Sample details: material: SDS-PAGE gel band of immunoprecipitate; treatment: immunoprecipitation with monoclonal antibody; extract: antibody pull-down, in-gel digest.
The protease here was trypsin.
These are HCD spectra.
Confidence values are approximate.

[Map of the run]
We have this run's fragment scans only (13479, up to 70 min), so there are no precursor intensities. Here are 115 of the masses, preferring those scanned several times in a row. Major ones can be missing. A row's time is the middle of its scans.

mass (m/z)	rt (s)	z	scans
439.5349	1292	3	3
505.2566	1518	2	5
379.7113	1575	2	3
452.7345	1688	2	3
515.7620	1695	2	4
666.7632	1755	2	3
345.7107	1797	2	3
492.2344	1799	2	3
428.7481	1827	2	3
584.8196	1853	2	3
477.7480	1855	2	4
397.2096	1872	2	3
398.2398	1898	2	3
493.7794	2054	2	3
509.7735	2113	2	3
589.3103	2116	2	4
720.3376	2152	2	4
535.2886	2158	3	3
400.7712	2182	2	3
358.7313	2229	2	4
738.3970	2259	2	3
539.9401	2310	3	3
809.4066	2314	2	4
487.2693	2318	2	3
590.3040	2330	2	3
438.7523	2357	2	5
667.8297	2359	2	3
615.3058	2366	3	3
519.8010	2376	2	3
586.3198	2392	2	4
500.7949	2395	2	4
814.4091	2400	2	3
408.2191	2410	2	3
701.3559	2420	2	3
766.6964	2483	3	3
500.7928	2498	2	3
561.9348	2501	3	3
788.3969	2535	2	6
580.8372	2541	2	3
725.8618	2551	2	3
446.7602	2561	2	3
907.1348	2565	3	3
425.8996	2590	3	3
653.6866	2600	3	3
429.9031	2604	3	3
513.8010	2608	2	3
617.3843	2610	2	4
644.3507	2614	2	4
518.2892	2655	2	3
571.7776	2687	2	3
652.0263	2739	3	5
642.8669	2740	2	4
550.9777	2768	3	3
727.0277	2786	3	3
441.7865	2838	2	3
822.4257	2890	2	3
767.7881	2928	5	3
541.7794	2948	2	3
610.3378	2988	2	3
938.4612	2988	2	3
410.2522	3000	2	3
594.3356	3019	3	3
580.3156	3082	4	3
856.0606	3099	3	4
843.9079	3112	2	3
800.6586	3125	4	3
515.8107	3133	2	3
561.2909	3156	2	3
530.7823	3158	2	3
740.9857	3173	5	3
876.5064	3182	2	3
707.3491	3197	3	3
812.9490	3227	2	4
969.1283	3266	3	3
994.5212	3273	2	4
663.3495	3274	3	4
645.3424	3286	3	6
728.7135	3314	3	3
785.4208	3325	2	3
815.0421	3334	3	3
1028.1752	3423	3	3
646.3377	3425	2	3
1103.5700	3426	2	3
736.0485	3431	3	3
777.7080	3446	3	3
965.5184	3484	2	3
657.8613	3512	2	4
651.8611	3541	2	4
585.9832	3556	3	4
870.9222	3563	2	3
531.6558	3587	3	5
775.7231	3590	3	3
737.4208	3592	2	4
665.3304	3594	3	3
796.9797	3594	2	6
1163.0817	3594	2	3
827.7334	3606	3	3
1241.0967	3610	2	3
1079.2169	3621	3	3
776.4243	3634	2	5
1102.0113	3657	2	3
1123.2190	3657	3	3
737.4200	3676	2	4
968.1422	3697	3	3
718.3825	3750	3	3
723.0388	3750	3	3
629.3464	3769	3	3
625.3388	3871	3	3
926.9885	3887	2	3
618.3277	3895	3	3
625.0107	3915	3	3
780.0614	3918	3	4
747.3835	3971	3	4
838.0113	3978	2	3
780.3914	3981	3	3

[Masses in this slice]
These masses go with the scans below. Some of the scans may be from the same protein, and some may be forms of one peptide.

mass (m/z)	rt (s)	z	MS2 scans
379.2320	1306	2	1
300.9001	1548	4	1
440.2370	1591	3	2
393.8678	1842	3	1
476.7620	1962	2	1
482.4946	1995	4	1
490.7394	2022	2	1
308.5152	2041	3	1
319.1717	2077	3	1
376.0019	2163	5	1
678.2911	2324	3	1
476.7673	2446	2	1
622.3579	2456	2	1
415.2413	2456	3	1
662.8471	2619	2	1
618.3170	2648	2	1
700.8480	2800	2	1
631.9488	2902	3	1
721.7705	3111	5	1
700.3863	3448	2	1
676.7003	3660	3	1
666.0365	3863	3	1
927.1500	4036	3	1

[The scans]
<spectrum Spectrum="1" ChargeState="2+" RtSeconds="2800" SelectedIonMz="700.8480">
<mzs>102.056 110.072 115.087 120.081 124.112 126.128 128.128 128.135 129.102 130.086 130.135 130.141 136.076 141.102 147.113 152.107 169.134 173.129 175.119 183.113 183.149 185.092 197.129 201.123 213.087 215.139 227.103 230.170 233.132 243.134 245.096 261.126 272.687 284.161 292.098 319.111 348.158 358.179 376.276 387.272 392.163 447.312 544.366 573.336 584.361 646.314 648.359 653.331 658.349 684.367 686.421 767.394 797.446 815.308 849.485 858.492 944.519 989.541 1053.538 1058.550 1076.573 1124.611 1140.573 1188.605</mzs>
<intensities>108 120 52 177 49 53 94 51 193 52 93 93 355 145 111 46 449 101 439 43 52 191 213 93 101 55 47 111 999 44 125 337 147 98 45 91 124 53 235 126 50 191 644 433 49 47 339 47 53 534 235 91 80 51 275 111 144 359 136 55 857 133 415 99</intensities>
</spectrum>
Shortlist:
- M[Oxidation]ISGM[Oxidation]YLGEIVR, 99%
Peak assignments:
102.06	imm E
136.08	imm Y
175.12	y1+
197.13	b2-CH4SO+
233.13	a2+
261.13	b2+
284.16	b3-CH4SO+
292.10	SGM[Oxidation] internal
348.16	b3+
387.27	y3+
573.34	y5+
686.42	y6+
849.49	y7+
989.54	y9-CH4SO+
1053.54	y9+
1076.57	y10-CH4SO+
1140.57	y10+

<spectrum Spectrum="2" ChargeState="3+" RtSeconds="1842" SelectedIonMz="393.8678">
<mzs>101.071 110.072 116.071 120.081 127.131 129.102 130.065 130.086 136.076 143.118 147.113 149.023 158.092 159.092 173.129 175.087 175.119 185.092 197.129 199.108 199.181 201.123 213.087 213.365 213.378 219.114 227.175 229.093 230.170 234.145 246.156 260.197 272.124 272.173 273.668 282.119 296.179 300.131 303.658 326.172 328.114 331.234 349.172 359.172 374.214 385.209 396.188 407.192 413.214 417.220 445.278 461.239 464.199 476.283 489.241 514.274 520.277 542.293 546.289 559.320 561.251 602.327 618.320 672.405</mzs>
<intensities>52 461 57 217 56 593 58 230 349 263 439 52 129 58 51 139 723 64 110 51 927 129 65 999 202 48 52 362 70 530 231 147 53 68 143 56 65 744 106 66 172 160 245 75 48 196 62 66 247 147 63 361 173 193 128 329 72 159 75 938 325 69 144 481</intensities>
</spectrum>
Shortlist:
- YKDLVPDN[Deamidated]SK, 99%
Peak assignments:
129.10	y1-H2O+
130.09	y1-NH3+
136.08	imm Y
147.11	y1+
175.09	y3++
234.15	y2+
272.12	y5-H2O++
349.17	y3+
407.19	b3+
464.20	y4+
520.28	b4+
561.25	y5+

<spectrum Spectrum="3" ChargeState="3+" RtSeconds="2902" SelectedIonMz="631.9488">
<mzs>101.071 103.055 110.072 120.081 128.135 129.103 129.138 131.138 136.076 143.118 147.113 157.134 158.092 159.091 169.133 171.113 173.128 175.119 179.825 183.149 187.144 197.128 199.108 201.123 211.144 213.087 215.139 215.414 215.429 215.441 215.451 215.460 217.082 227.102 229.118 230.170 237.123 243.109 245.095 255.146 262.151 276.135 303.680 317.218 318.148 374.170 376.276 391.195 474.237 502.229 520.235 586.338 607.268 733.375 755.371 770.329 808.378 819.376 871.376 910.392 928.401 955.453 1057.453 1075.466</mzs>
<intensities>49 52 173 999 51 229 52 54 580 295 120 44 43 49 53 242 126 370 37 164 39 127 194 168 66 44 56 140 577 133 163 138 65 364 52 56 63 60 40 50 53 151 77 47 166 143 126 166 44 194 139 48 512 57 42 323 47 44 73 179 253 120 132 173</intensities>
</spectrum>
Shortlist:
- GLM[Oxidation]PEFQFGTYSESER, 99%
Peak assignments:
101.07	imm Q
120.08	imm F
136.08	imm Y
143.12	a2+
158.09	y1-NH3+
171.11	b2+
175.12	y1+
199.11	PE-CO internal
217.08	SE internal
227.10	PE internal
245.10	M[Oxidation]P internal
276.14	FQ internal
318.15	b3+
374.17	y3-NH3+
391.20	y3+
502.23	y4-H2O+
520.24	y4+
607.27	y5+
755.37	b7-CH4SO+
770.33	y6+
819.38	b7+
871.38	y7+
910.39	y8-H2O+
928.40	y8+
1057.45	y9-H2O+
1075.47	y9+

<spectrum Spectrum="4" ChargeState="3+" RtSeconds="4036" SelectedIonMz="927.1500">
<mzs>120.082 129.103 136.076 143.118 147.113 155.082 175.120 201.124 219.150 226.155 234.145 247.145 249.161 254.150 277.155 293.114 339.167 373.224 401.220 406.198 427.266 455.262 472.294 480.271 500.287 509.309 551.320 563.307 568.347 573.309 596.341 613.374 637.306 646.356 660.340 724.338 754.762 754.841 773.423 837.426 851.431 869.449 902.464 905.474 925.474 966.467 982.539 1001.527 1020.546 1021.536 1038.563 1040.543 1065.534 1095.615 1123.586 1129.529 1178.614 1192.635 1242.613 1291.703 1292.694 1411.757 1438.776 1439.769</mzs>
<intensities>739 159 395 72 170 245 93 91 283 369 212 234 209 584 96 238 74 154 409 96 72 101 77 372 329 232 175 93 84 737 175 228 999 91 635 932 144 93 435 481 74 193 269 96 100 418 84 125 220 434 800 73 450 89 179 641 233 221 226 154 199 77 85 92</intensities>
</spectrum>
Shortlist:
- VANGLLGDQGLPGVFVLYELSPM[Oxidation]M[Oxidation]VK, 99%
Peak assignments:
120.08	imm F
129.10	y1-H2O+
136.08	imm Y
143.12	a2+
147.11	y1+
155.08	PG internal
201.12	LS internal
219.15	VF-CO internal
247.15	VF internal
249.16	LY-CO internal
254.15	PGV internal
277.16	LY internal
293.11	YE internal
401.22	PGVF internal
406.20	LYE internal
427.27	a5+
455.26	b5+
500.29	PGVFV internal
551.32	b6-NH3+
568.35	b6+
573.31	y5-CH4SO+
613.37	PGVFVL internal
637.31	y5+
660.34	y6-CH4SO+
724.34	y6+
773.42	y7-CH4SO+
837.43	y7+
851.43	b9-NH3+
902.46	y8-CH4SO+
925.47	b10+
966.47	y8+
1021.54	b11-NH3+
1038.56	b11+
1065.53	y9-CH4SO+
1129.53	y9+
1178.61	y10-CH4SO+
1192.64	b13+
1242.61	y10+
1291.70	b14+
1438.78	b15+
1439.77	b15+ 13C

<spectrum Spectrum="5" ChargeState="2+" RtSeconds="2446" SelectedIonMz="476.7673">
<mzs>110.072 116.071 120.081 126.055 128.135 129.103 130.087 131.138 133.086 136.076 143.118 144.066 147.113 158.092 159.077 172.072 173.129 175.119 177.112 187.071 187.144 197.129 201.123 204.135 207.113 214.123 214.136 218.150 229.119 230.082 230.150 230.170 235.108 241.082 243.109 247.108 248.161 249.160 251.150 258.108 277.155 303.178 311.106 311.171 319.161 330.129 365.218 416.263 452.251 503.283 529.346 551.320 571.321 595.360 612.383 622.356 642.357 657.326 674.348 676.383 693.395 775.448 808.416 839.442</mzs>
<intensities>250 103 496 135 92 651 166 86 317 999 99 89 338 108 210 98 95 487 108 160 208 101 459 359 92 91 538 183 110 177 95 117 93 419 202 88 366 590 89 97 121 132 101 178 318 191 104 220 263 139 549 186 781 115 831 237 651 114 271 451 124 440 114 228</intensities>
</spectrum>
Shortlist:
- IYM[Oxidation]LLQR, 99%
Peak assignments:
136.08	imm Y
158.09	y1-NH3+
175.12	y1+
249.16	a2+
277.16	b2+
303.18	y2+
416.26	y3+
529.35	y4+
612.38	y5-CH4SO+
676.38	y5+
775.45	y6-CH4SO+
839.44	y6+

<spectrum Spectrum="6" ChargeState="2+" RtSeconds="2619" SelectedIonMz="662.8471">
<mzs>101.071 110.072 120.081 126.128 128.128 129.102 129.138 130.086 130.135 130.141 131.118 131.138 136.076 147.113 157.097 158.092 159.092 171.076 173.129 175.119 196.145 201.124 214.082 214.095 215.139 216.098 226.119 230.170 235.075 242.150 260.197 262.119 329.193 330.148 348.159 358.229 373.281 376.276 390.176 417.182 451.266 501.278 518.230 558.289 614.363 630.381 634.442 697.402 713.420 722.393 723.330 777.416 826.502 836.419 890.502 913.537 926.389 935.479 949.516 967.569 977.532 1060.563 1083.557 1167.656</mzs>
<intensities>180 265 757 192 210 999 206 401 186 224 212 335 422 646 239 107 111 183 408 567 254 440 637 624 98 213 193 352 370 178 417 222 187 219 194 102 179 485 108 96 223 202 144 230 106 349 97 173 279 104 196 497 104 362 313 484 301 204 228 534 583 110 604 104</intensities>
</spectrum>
Shortlist:
- LSM[Oxidation]SLM[Oxidation]EQLLK, 99%
Peak assignments:
101.07	imm Q
129.10	y1-H2O+
130.09	y1-NH3+
147.11	y1+
173.13	a2+
201.12	b2+
260.20	y2+
330.15	b3-H2O+
348.16	b3+
373.28	y3+
417.18	b4-H2O+
518.23	LM[Oxidation]EQ internal
630.38	y5+
713.42	y6-CH4SO+
777.42	y6+
826.50	y7-CH4SO+
890.50	y7+
913.54	y8-CH4SO+
977.53	y8+

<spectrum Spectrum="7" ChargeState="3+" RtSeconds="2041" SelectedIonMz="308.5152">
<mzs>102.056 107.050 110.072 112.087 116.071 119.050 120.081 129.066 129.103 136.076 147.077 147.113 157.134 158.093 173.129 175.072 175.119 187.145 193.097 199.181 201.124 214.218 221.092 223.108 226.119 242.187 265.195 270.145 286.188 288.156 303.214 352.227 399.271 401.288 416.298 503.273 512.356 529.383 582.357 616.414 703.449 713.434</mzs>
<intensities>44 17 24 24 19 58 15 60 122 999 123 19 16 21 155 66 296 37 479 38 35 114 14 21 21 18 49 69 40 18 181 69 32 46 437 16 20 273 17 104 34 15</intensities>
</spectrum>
Shortlist:
- GYSSLLKR, 99%
Peak assignments:
112.09	imm R-NH3
136.08	imm Y
147.08	SS-CO internal
158.09	y1-NH3+
173.13	SL-CO internal
175.07	SS internal
175.12	y1+
193.10	a2+
201.12	SL internal
221.09	b2+
242.19	LK internal
265.20	y4++
270.15	SSL-H2O internal
286.19	y2-NH3+
288.16	SSL internal
303.21	y2+
352.23	y6++
399.27	y3-NH3+
416.30	y3+
512.36	y4-NH3+
529.38	y4+
616.41	y5+
703.45	y6+

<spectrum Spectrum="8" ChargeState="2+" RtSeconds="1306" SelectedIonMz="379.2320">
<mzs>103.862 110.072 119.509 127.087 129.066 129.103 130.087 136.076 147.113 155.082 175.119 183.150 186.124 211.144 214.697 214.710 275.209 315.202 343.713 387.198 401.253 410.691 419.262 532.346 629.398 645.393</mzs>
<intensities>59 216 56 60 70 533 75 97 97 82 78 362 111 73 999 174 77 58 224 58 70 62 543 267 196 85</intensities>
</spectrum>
Shortlist:
- AGPLSGKK, 99%
Peak assignments:
129.07	b2+
129.10	y1-H2O+
130.09	y1-NH3+
147.11	y1+
275.21	y2+
315.20	y6++
343.71	y7++
401.25	y4-H2O+
419.26	y4+
532.35	y5+
629.40	y6+

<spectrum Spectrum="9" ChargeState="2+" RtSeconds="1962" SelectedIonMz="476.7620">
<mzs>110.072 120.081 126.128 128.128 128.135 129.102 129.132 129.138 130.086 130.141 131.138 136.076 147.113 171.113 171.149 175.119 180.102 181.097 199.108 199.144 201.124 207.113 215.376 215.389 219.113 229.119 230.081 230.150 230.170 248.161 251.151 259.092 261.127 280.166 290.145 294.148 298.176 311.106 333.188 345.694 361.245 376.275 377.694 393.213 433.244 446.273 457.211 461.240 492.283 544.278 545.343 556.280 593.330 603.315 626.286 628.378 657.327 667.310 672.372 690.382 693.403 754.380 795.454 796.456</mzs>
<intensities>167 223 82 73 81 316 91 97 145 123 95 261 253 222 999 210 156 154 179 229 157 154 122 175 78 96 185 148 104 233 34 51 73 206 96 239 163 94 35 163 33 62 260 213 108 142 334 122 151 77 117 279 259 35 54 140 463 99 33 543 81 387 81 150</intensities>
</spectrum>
Shortlist:
- VVPTVYM[Oxidation]K, 99%
Peak assignments:
129.10	y1-H2O+
130.09	y1-NH3+
136.08	imm Y
147.11	y1+
171.15	a2+
199.14	b2+
230.15	y2-CH4SO+
280.17	VPT-H2O internal
294.15	y2+
298.18	VPT internal
345.69	y6-CH4SO++
377.69	y6++
393.21	y3-CH4SO+
457.21	y3+
461.24	PTVY internal
492.28	y4-CH4SO+
556.28	y4+
593.33	y5-CH4SO+
657.33	y5+
690.38	y6-CH4SO+
754.38	y6+

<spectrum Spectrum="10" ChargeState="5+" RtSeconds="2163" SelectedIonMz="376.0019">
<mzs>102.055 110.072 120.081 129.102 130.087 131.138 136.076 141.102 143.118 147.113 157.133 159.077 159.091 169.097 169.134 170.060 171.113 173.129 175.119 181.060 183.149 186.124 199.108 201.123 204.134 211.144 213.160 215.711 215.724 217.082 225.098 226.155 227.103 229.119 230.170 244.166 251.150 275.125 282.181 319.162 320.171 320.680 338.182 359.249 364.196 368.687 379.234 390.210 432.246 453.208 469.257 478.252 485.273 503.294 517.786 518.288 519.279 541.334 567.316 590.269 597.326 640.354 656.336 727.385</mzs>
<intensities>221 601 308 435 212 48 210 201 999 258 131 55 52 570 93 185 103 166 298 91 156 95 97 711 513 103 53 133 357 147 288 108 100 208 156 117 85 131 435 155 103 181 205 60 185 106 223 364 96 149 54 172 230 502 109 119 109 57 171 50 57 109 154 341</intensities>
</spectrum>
Shortlist:
- KPTSALDEPVSHWRPR, 90%
Peak assignments:
102.06	imm E
110.07	imm H
159.09	imm W
175.12	y1+
199.11	b4-NH3++
226.16	b2+
469.26	y7++
485.27	b5+
517.79	y8++
518.29	y8++ 13C
597.33	y4-NH3+
Likely also present: GLDISHISQR (3+, m/z 375.87): b2+ 171.11, y3+ 390.21, y4+ 503.29, y5+ 640.35, y6+ 727.39

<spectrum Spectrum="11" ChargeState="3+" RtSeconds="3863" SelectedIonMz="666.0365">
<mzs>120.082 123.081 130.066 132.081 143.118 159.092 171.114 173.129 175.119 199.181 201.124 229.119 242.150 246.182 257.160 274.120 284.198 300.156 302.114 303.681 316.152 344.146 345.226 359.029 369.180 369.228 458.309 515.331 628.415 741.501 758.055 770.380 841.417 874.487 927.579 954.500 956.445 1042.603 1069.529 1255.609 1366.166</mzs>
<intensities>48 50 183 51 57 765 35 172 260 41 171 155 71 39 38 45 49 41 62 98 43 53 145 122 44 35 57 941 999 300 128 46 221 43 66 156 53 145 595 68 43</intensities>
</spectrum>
Shortlist:
- IQDRQEAIDWLLGLAVR, 99%
Peak assignments:
143.12	LG-CO internal
159.09	imm W
171.11	LG internal
175.12	y1+
201.12	ID-CO internal
229.12	ID internal
242.15	b2+
257.16	y2-NH3+
274.12	DW-CO internal
284.20	LLG internal
300.16	AID internal
302.11	DW internal
345.23	y3+
458.31	y4+
515.33	y5+
628.42	y6+
741.50	y7+
770.38	b6+
841.42	b7+
927.58	y8+
954.50	b8+
1042.60	y9+
1069.53	b9+
1255.61	b10+

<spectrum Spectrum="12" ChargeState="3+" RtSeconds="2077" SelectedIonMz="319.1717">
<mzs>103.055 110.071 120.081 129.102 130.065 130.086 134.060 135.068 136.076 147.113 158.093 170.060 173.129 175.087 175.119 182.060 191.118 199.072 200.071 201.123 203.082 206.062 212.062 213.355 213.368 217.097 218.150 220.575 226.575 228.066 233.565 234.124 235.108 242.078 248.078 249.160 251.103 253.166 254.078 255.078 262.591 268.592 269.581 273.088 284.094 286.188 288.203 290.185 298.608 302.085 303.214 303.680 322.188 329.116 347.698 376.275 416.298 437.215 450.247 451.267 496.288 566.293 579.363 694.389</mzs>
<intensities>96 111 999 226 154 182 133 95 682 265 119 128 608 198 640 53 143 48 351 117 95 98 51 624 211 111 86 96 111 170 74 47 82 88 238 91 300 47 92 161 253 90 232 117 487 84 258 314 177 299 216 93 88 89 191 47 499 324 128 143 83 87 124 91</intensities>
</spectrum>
Shortlist:
- NFDYLRK, 99%
Peak assignments:
120.08	imm F
129.10	y1-H2O+
130.09	y1-NH3+
136.08	imm Y
147.11	y1+
234.12	a2+
286.19	y2-NH3+
290.19	y4++
303.21	y2+
347.70	y5++
416.30	y3+
579.36	y4+
694.39	y5+

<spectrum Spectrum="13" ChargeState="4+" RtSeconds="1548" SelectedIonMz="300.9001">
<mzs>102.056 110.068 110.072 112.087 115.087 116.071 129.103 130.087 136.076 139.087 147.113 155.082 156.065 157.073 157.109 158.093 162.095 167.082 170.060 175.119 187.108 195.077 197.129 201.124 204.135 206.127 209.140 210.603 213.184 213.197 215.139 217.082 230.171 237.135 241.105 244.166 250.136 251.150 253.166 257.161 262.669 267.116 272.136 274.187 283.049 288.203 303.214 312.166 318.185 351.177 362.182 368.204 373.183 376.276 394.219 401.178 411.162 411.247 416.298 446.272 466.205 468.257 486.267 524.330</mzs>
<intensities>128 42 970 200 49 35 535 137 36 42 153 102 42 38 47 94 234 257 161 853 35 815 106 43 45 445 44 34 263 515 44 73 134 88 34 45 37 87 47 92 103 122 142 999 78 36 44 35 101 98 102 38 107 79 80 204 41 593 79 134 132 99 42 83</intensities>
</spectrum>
Shortlist:
- EM[Oxidation]RDELHVR, 99%
Peak assignments:
102.06	a1+
110.07	imm H
112.09	imm R-NH3
157.11	y1-H2O+
158.09	y1-NH3+
175.12	y1+
206.13	y3++
209.14	HV-CO internal
237.14	HV internal
251.15	LH internal
257.16	y2-NH3+
262.67	y4++
272.14	RD internal
274.19	y2+
318.19	y5-H2O++
394.22	y3-NH3+
401.18	RDE internal
411.25	y3+
524.33	y4+

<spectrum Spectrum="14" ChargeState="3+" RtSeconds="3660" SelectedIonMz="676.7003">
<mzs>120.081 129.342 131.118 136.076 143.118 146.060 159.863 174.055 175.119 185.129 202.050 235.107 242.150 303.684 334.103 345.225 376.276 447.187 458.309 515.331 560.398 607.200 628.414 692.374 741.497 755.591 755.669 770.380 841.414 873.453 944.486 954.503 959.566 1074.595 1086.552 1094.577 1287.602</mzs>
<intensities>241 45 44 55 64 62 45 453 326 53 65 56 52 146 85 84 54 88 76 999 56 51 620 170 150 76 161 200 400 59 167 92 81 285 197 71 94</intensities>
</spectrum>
Against scan 11, this peptide measures about 31.99 Da heavier. The peaks in common include scan 11's b7+, b8+, y1+, y3+, y4+, y5+, y6+ and y7+. Shifted by that mass: scan 11's b10+ to 1287.60, y8+ to 959.57, y9+ to 1074.60.
Shortlist:
- IQDRQEAIDW[Dioxidation]LLGLAVR, 90%
Peak assignments:
175.12	y1+
185.13	AI internal
242.15	b2+
334.10	DW[Dioxidation] internal
345.23	y3+
447.19	IDW[Dioxidation] internal
458.31	y4+
515.33	y5+
628.41	y6+
741.50	y7+
770.38	b6+
841.41	b7+
954.50	b8+
959.57	y8+
1074.60	y9+
1287.60	b10+

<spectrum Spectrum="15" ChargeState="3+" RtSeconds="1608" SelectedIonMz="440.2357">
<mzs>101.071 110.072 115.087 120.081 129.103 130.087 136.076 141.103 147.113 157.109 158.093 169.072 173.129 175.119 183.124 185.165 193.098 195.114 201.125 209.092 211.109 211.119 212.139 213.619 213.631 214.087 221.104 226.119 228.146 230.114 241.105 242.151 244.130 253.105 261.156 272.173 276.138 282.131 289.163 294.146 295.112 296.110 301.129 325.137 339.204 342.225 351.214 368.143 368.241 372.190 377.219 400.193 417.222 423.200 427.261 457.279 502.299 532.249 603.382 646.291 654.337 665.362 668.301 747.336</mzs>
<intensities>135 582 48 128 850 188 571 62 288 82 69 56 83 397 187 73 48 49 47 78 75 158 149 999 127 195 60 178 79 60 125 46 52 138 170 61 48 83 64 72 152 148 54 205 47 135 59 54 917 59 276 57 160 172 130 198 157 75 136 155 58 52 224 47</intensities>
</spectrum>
Shortlist:
- KM[Oxidation]LQHYLQNK, 99%
Peak assignments:
101.07	imm Q
110.07	imm H
129.10	y1-H2O+
130.09	y1-NH3+
136.08	imm Y
147.11	y1+
195.11	b3++
212.14	b2-CH4SO+
244.13	y2-NH3+
261.16	y2+
276.14	b2+
502.30	y4+
654.34	b5+
665.36	y5+

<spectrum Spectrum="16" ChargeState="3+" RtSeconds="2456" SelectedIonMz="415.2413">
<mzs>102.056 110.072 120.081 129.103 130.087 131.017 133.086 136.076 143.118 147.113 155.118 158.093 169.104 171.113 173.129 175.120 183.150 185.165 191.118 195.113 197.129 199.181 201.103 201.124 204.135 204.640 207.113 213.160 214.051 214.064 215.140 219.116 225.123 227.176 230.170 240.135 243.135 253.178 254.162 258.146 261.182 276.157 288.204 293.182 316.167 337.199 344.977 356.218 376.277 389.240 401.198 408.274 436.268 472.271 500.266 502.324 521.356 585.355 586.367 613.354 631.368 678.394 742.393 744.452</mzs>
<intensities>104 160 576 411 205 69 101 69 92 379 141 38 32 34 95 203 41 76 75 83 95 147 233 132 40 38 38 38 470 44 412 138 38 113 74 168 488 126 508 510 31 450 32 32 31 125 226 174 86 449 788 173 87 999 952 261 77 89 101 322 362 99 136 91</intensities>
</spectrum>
Shortlist:
- RPM[Oxidation]VIEIIEK, 99%
Peak assignments:
102.06	imm E
129.10	y1-H2O+
130.09	y1-NH3+
147.11	y1+
185.17	VI-CO internal
199.18	II-CO internal
201.10	b3++
213.16	VI internal
215.14	IE-CO internal
225.12	IE-H2O internal
227.18	II internal
243.14	IE internal
254.16	b2+
258.15	y2-H2O+
276.16	y2+
337.20	b3-CH4SO+
356.22	IEI internal
389.24	y3+
401.20	b3+
436.27	b4-CH4SO+
472.27	a4+
500.27	b4+
502.32	y4+
585.36	a5+
613.35	b5+
631.37	y5+
678.39	b6-CH4SO+
742.39	b6+
744.45	y6+

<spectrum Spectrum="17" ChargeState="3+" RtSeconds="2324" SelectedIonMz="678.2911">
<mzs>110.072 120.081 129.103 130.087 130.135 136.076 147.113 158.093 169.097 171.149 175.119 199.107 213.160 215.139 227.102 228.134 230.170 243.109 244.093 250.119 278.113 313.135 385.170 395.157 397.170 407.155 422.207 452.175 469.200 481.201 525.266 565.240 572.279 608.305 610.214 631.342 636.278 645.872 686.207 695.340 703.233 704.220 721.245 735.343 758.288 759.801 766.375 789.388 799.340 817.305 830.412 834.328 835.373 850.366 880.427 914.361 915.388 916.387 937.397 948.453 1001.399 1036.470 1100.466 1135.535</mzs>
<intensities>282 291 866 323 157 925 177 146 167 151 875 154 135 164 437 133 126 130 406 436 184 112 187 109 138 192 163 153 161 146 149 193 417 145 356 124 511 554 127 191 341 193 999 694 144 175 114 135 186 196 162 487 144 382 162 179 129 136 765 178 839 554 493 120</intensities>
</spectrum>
Shortlist:
- TDM[Oxidation]DNQIVVSDYAQM[Oxidation]DR, 99%
Peak assignments:
136.08	imm Y
158.09	y1-NH3+
175.12	y1+
565.24	y4+
572.28	y5-CH4SO+
636.28	y5+
703.23	b6-H2O+
704.22	b6-NH3+
721.25	b6+
735.34	y6-CH4SO+
799.34	y6+
817.31	b7-NH3+
834.33	b7+
835.37	y14++
850.37	y7-CH4SO+
914.36	y7+
915.39	b8-H2O+
916.39	b8-H2O+ 13C
937.40	y8-CH4SO+
1001.40	y8+
1036.47	y9-CH4SO+
1100.47	y9+
1135.54	y10-CH4SO+
Likely also present: GDKTNQGIPELNASSVGM[Oxidation]AK (3+, m/z 678.34): y1+ 147.11, y4+ 422.21, y6+ 608.31, y7+ 695.34, y8+ 766.38

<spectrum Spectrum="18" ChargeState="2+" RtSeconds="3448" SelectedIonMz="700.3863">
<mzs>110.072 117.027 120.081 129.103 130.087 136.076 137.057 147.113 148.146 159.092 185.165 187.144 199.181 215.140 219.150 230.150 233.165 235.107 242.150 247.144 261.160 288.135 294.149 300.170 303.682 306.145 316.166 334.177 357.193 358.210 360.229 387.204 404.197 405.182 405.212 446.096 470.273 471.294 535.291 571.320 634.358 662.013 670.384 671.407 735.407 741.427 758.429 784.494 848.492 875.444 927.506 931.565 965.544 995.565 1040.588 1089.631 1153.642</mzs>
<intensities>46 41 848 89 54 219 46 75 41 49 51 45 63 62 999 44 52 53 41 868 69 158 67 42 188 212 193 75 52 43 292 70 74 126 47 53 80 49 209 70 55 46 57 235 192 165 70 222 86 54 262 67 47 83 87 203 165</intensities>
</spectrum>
Shortlist:
- VFSAFITVLQM[Oxidation]K, 99%
Peak assignments:
120.08	imm F
129.10	y1-H2O+
130.09	y1-NH3+
147.11	y1+
187.14	IT-CO internal
215.14	IT internal
219.15	a2+
230.15	y2-CH4SO+
233.17	FI-CO internal
235.11	FS internal
242.15	LQ internal
247.14	b2+
261.16	FI internal
288.14	FSA-H2O internal
294.15	y2+
306.15	FSA internal
316.17	b3-H2O+
334.18	b3+
358.21	y3-CH4SO+
387.20	b4-H2O+
404.20	y3-H2O+
405.18	y3-NH3+
405.21	b4+
471.29	y4-CH4SO+
535.29	y4+
634.36	y5+
671.41	y6-CH4SO+
735.41	y6+
784.49	y7-CH4SO+
848.49	y7+
931.57	y8-CH4SO+
995.57	y8+
1089.63	y10-CH4SO+
1153.64	y10+

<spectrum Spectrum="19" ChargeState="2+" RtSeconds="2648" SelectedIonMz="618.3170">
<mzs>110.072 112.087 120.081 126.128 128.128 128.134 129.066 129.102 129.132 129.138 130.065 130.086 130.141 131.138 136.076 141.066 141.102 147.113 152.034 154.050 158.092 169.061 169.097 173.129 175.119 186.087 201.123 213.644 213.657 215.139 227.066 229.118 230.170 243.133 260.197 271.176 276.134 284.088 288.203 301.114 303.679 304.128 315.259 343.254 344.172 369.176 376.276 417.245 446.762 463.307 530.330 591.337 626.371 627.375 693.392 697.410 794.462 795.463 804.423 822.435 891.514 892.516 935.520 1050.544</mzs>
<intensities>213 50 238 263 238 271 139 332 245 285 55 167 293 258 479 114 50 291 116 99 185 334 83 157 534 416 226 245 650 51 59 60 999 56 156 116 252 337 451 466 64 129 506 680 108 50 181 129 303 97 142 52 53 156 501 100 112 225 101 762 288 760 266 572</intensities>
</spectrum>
Shortlist:
- GQDIEYIEIR, 99%
Peak assignments:
112.09	imm R-NH3
136.08	imm Y
158.09	a2+
169.06	b2-NH3+
175.12	y1+
186.09	b2+
271.18	y2-NH3+
284.09	b3-NH3+
288.20	y2+
301.11	b3+
417.25	y3+
530.33	y4+
693.39	y5+
804.42	y6-H2O+
822.44	y6+
935.52	y7+
1050.54	y8+

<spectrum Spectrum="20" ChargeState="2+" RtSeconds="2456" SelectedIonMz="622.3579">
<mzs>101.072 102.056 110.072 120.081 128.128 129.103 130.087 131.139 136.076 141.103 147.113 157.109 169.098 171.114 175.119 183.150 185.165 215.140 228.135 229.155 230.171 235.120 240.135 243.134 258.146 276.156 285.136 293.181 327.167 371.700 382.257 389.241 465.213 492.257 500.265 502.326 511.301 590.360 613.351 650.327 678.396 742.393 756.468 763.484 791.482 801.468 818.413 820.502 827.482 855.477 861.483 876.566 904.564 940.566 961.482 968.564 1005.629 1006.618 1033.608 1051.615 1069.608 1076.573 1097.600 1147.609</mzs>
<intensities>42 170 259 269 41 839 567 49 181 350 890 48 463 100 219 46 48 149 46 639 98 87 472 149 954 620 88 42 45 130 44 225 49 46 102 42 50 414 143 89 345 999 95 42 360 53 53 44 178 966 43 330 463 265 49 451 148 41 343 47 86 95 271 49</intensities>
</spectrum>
The same neutral mass as scan 16, in a different charge state and at about the same time. Recurring here: scan 16's b4+, b5+, b6+, y1+, y2+, y3+ and y4+.
Shortlist:
- RPM[Oxidation]VIEIIEK, 99%
Peak assignments:
102.06	imm E
129.10	y1-H2O+
130.09	y1-NH3+
147.11	y1+
215.14	IE-CO internal
243.13	IE internal
258.15	y2-H2O+
276.16	y2+
371.70	b6++
389.24	y3+
500.27	b4+
502.33	y4+
590.36	p-CH4SO++
613.35	b5+
678.40	b6-CH4SO+
742.39	b6+
791.48	b7-CH4SO+
827.48	a7+
855.48	b7+
904.56	b8-CH4SO+
940.57	a8+
968.56	b8+
1033.61	b9-CH4SO+
1069.61	y9-H2O+
1097.60	b9+

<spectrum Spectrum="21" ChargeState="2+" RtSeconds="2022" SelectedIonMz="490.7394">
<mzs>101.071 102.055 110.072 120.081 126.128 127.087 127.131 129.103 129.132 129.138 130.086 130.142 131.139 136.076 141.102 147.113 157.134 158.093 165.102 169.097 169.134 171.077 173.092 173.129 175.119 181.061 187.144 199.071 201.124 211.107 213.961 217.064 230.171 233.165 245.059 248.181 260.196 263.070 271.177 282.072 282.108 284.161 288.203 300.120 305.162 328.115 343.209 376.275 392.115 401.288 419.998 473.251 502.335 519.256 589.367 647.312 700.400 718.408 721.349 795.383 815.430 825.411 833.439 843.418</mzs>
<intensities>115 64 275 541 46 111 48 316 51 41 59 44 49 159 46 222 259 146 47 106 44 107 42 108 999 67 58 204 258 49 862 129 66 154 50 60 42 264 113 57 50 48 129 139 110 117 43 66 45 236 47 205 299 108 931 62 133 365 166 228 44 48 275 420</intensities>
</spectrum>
Shortlist:
- M[Oxidation]DESTLLR, 99%
Peak assignments:
102.06	imm E
158.09	y1-NH3+
175.12	y1+
199.07	b2-CH4SO+
245.06	b2-H2O+
263.07	b2+
271.18	y2-NH3+
288.20	y2+
328.12	b3-CH4SO+
392.12	b3+
401.29	y3+
502.34	y4+
589.37	y5+
700.40	y6-H2O+
718.41	y6+
815.43	y7-H2O+
833.44	y7+

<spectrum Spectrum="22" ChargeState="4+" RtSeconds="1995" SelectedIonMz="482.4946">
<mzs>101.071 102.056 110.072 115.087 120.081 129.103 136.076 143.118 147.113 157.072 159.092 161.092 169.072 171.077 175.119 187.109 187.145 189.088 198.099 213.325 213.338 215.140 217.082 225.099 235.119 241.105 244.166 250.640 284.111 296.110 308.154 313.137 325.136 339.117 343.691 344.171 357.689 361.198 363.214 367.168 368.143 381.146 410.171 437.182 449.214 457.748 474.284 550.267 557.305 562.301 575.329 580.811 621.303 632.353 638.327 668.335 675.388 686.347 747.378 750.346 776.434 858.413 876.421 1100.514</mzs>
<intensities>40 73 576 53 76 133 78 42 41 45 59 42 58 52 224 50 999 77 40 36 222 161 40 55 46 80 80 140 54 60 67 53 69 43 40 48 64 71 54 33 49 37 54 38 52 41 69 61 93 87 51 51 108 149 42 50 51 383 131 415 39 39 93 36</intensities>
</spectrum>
Shortlist:
- HKPHDVISHEDGTLWR, 99%
Peak assignments:
102.06	imm E
110.07	imm H
159.09	imm W
175.12	y1+
250.64	b4++
308.15	b5++
344.17	y2-NH3+
357.69	b6++
361.20	y2+
363.21	b3+
449.21	PHDV internal
457.75	b8++
474.28	y3+
562.30	PHDVI internal
575.33	y4+
632.35	y5+
747.38	y6+
858.41	y7-H2O+
876.42	y7+
1100.51	y9+

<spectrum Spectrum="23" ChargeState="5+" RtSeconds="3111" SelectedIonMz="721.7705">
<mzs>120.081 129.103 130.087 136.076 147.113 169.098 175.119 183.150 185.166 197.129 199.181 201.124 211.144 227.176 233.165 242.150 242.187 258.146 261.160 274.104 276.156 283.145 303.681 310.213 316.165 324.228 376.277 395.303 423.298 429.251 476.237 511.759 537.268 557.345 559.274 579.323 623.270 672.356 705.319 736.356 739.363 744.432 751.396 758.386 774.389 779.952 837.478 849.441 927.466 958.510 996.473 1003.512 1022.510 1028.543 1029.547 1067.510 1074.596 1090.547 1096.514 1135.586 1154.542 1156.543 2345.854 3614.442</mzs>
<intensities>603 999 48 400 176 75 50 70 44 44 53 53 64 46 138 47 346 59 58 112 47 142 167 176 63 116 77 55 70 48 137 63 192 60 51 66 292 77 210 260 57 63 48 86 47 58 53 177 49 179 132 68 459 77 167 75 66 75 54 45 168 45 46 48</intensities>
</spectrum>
Shortlist:
- LKPAFIKPYGTVTAANSSFLTDGASAM[Oxidation]LIM[Oxidation]AEEK, 90%
Peak assignments:
120.08	imm F
129.10	y1-H2O+
130.09	y1-NH3+
136.08	imm Y
147.11	y1+
197.13	b4-NH3++
242.19	b2+
258.15	y2-H2O+
274.10	TDG internal
276.16	y2+
316.17	PAF internal
429.25	PAFI internal
476.24	y4+
557.35	b5+
559.27	y5-CH4SO+
623.27	y5+
672.36	y6-CH4SO+
736.36	y6+
744.43	b14++
779.95	b15++
849.44	y7+
996.47	y8+
1003.51	y9-CH4SO+
1067.51	y9+
1090.55	y10-CH4SO+
1154.54	y10+

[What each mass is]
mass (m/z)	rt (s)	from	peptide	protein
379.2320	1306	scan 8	AGPLSGKK	DDX5
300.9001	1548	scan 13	EM[Oxidation]RDELHVR	UFL1
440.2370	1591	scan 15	KM[Oxidation]LQHYLQNK	NUP188
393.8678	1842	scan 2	YKDLVPDN[Deamidated]SK	RTRAF
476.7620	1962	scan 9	VVPTVYM[Oxidation]K	ERGIC3
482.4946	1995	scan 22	HKPHDVISHEDGTLWR	NUP188
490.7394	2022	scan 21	M[Oxidation]DESTLLR	TRABD
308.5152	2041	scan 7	GYSSLLKR	DDX5
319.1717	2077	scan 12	NFDYLRK	TMEM126B
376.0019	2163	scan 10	KPTSALDEPVSHWRPR	CLPTM1L
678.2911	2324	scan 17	TDM[Oxidation]DNQIVVSDYAQM[Oxidation]DR	CCT4
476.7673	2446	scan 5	IYM[Oxidation]LLQR	NUP188
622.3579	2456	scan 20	RPM[Oxidation]VIEIIEK	TMEM126B
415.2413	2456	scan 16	RPM[Oxidation]VIEIIEK	TMEM126B
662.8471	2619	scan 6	LSM[Oxidation]SLM[Oxidation]EQLLK	NUP188
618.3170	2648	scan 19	GQDIEYIEIR	RAD50
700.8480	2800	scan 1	M[Oxidation]ISGM[Oxidation]YLGEIVR	HK2 (or a close relative)
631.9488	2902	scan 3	GLM[Oxidation]PEFQFGTYSESER	CLPTM1L
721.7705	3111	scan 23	LKPAFIKPYGTVTAANSSFLTDGASAM[Oxidation]LIM[Oxidation]AEEK	HADHB
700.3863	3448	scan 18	VFSAFITVLQM[Oxidation]K	NUP188
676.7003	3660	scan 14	IQDRQEAIDW[Dioxidation]LLGLAVR	RTRAF
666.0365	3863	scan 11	IQDRQEAIDWLLGLAVR	RTRAF
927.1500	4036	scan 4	VANGLLGDQGLPGVFVLYELSPM[Oxidation]M[Oxidation]VK	ERGIC3

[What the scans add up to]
- Scans 2, 11 and 14: 2 peptides of RNA transcription, translation and transport factor protein (RTRAF, Q9Y224, Homo sapiens). These scans cover residues 73-89 and 99-108 of its 244 residues.
- Scans 3 and 10: 2 peptides of Lipid scramblase CLPTM1L (CLPTM1L, Q96KA5, Homo sapiens). These scans cover residues 158-173 and 376-391 of its 538 residues.
- Scans 4 and 9: 2 peptides of Endoplasmic reticulum-Golgi intermediate compartment protein 3 (ERGIC3, Q9Y282, Homo sapiens). These scans cover residues 282-289 and 308-333 of its 383 residues.
- Scans 5, 6, 15, 18 and 22: 5 peptides of Nucleoporin NUP188 (NUP188, Q5SRE5, Homo sapiens). These scans cover residues 480-495, 593-599, 1206-1217, 1399-1409 and 1496-1505 of its 1749 residues.
- Scans 7 and 8: 2 peptides of Probable ATP-dependent RNA helicase DDX5 (DDX5, P17844, Homo sapiens). These scans cover residues 26-33 and 517-524 of its 614 residues.
- Scans 12, 16 and 20: 2 peptides of Complex I assembly factor TMEM126B, mitochondrial (TMEM126B, Q8IUX1, Homo sapiens). These scans cover residues 50-66 of its 230 residues.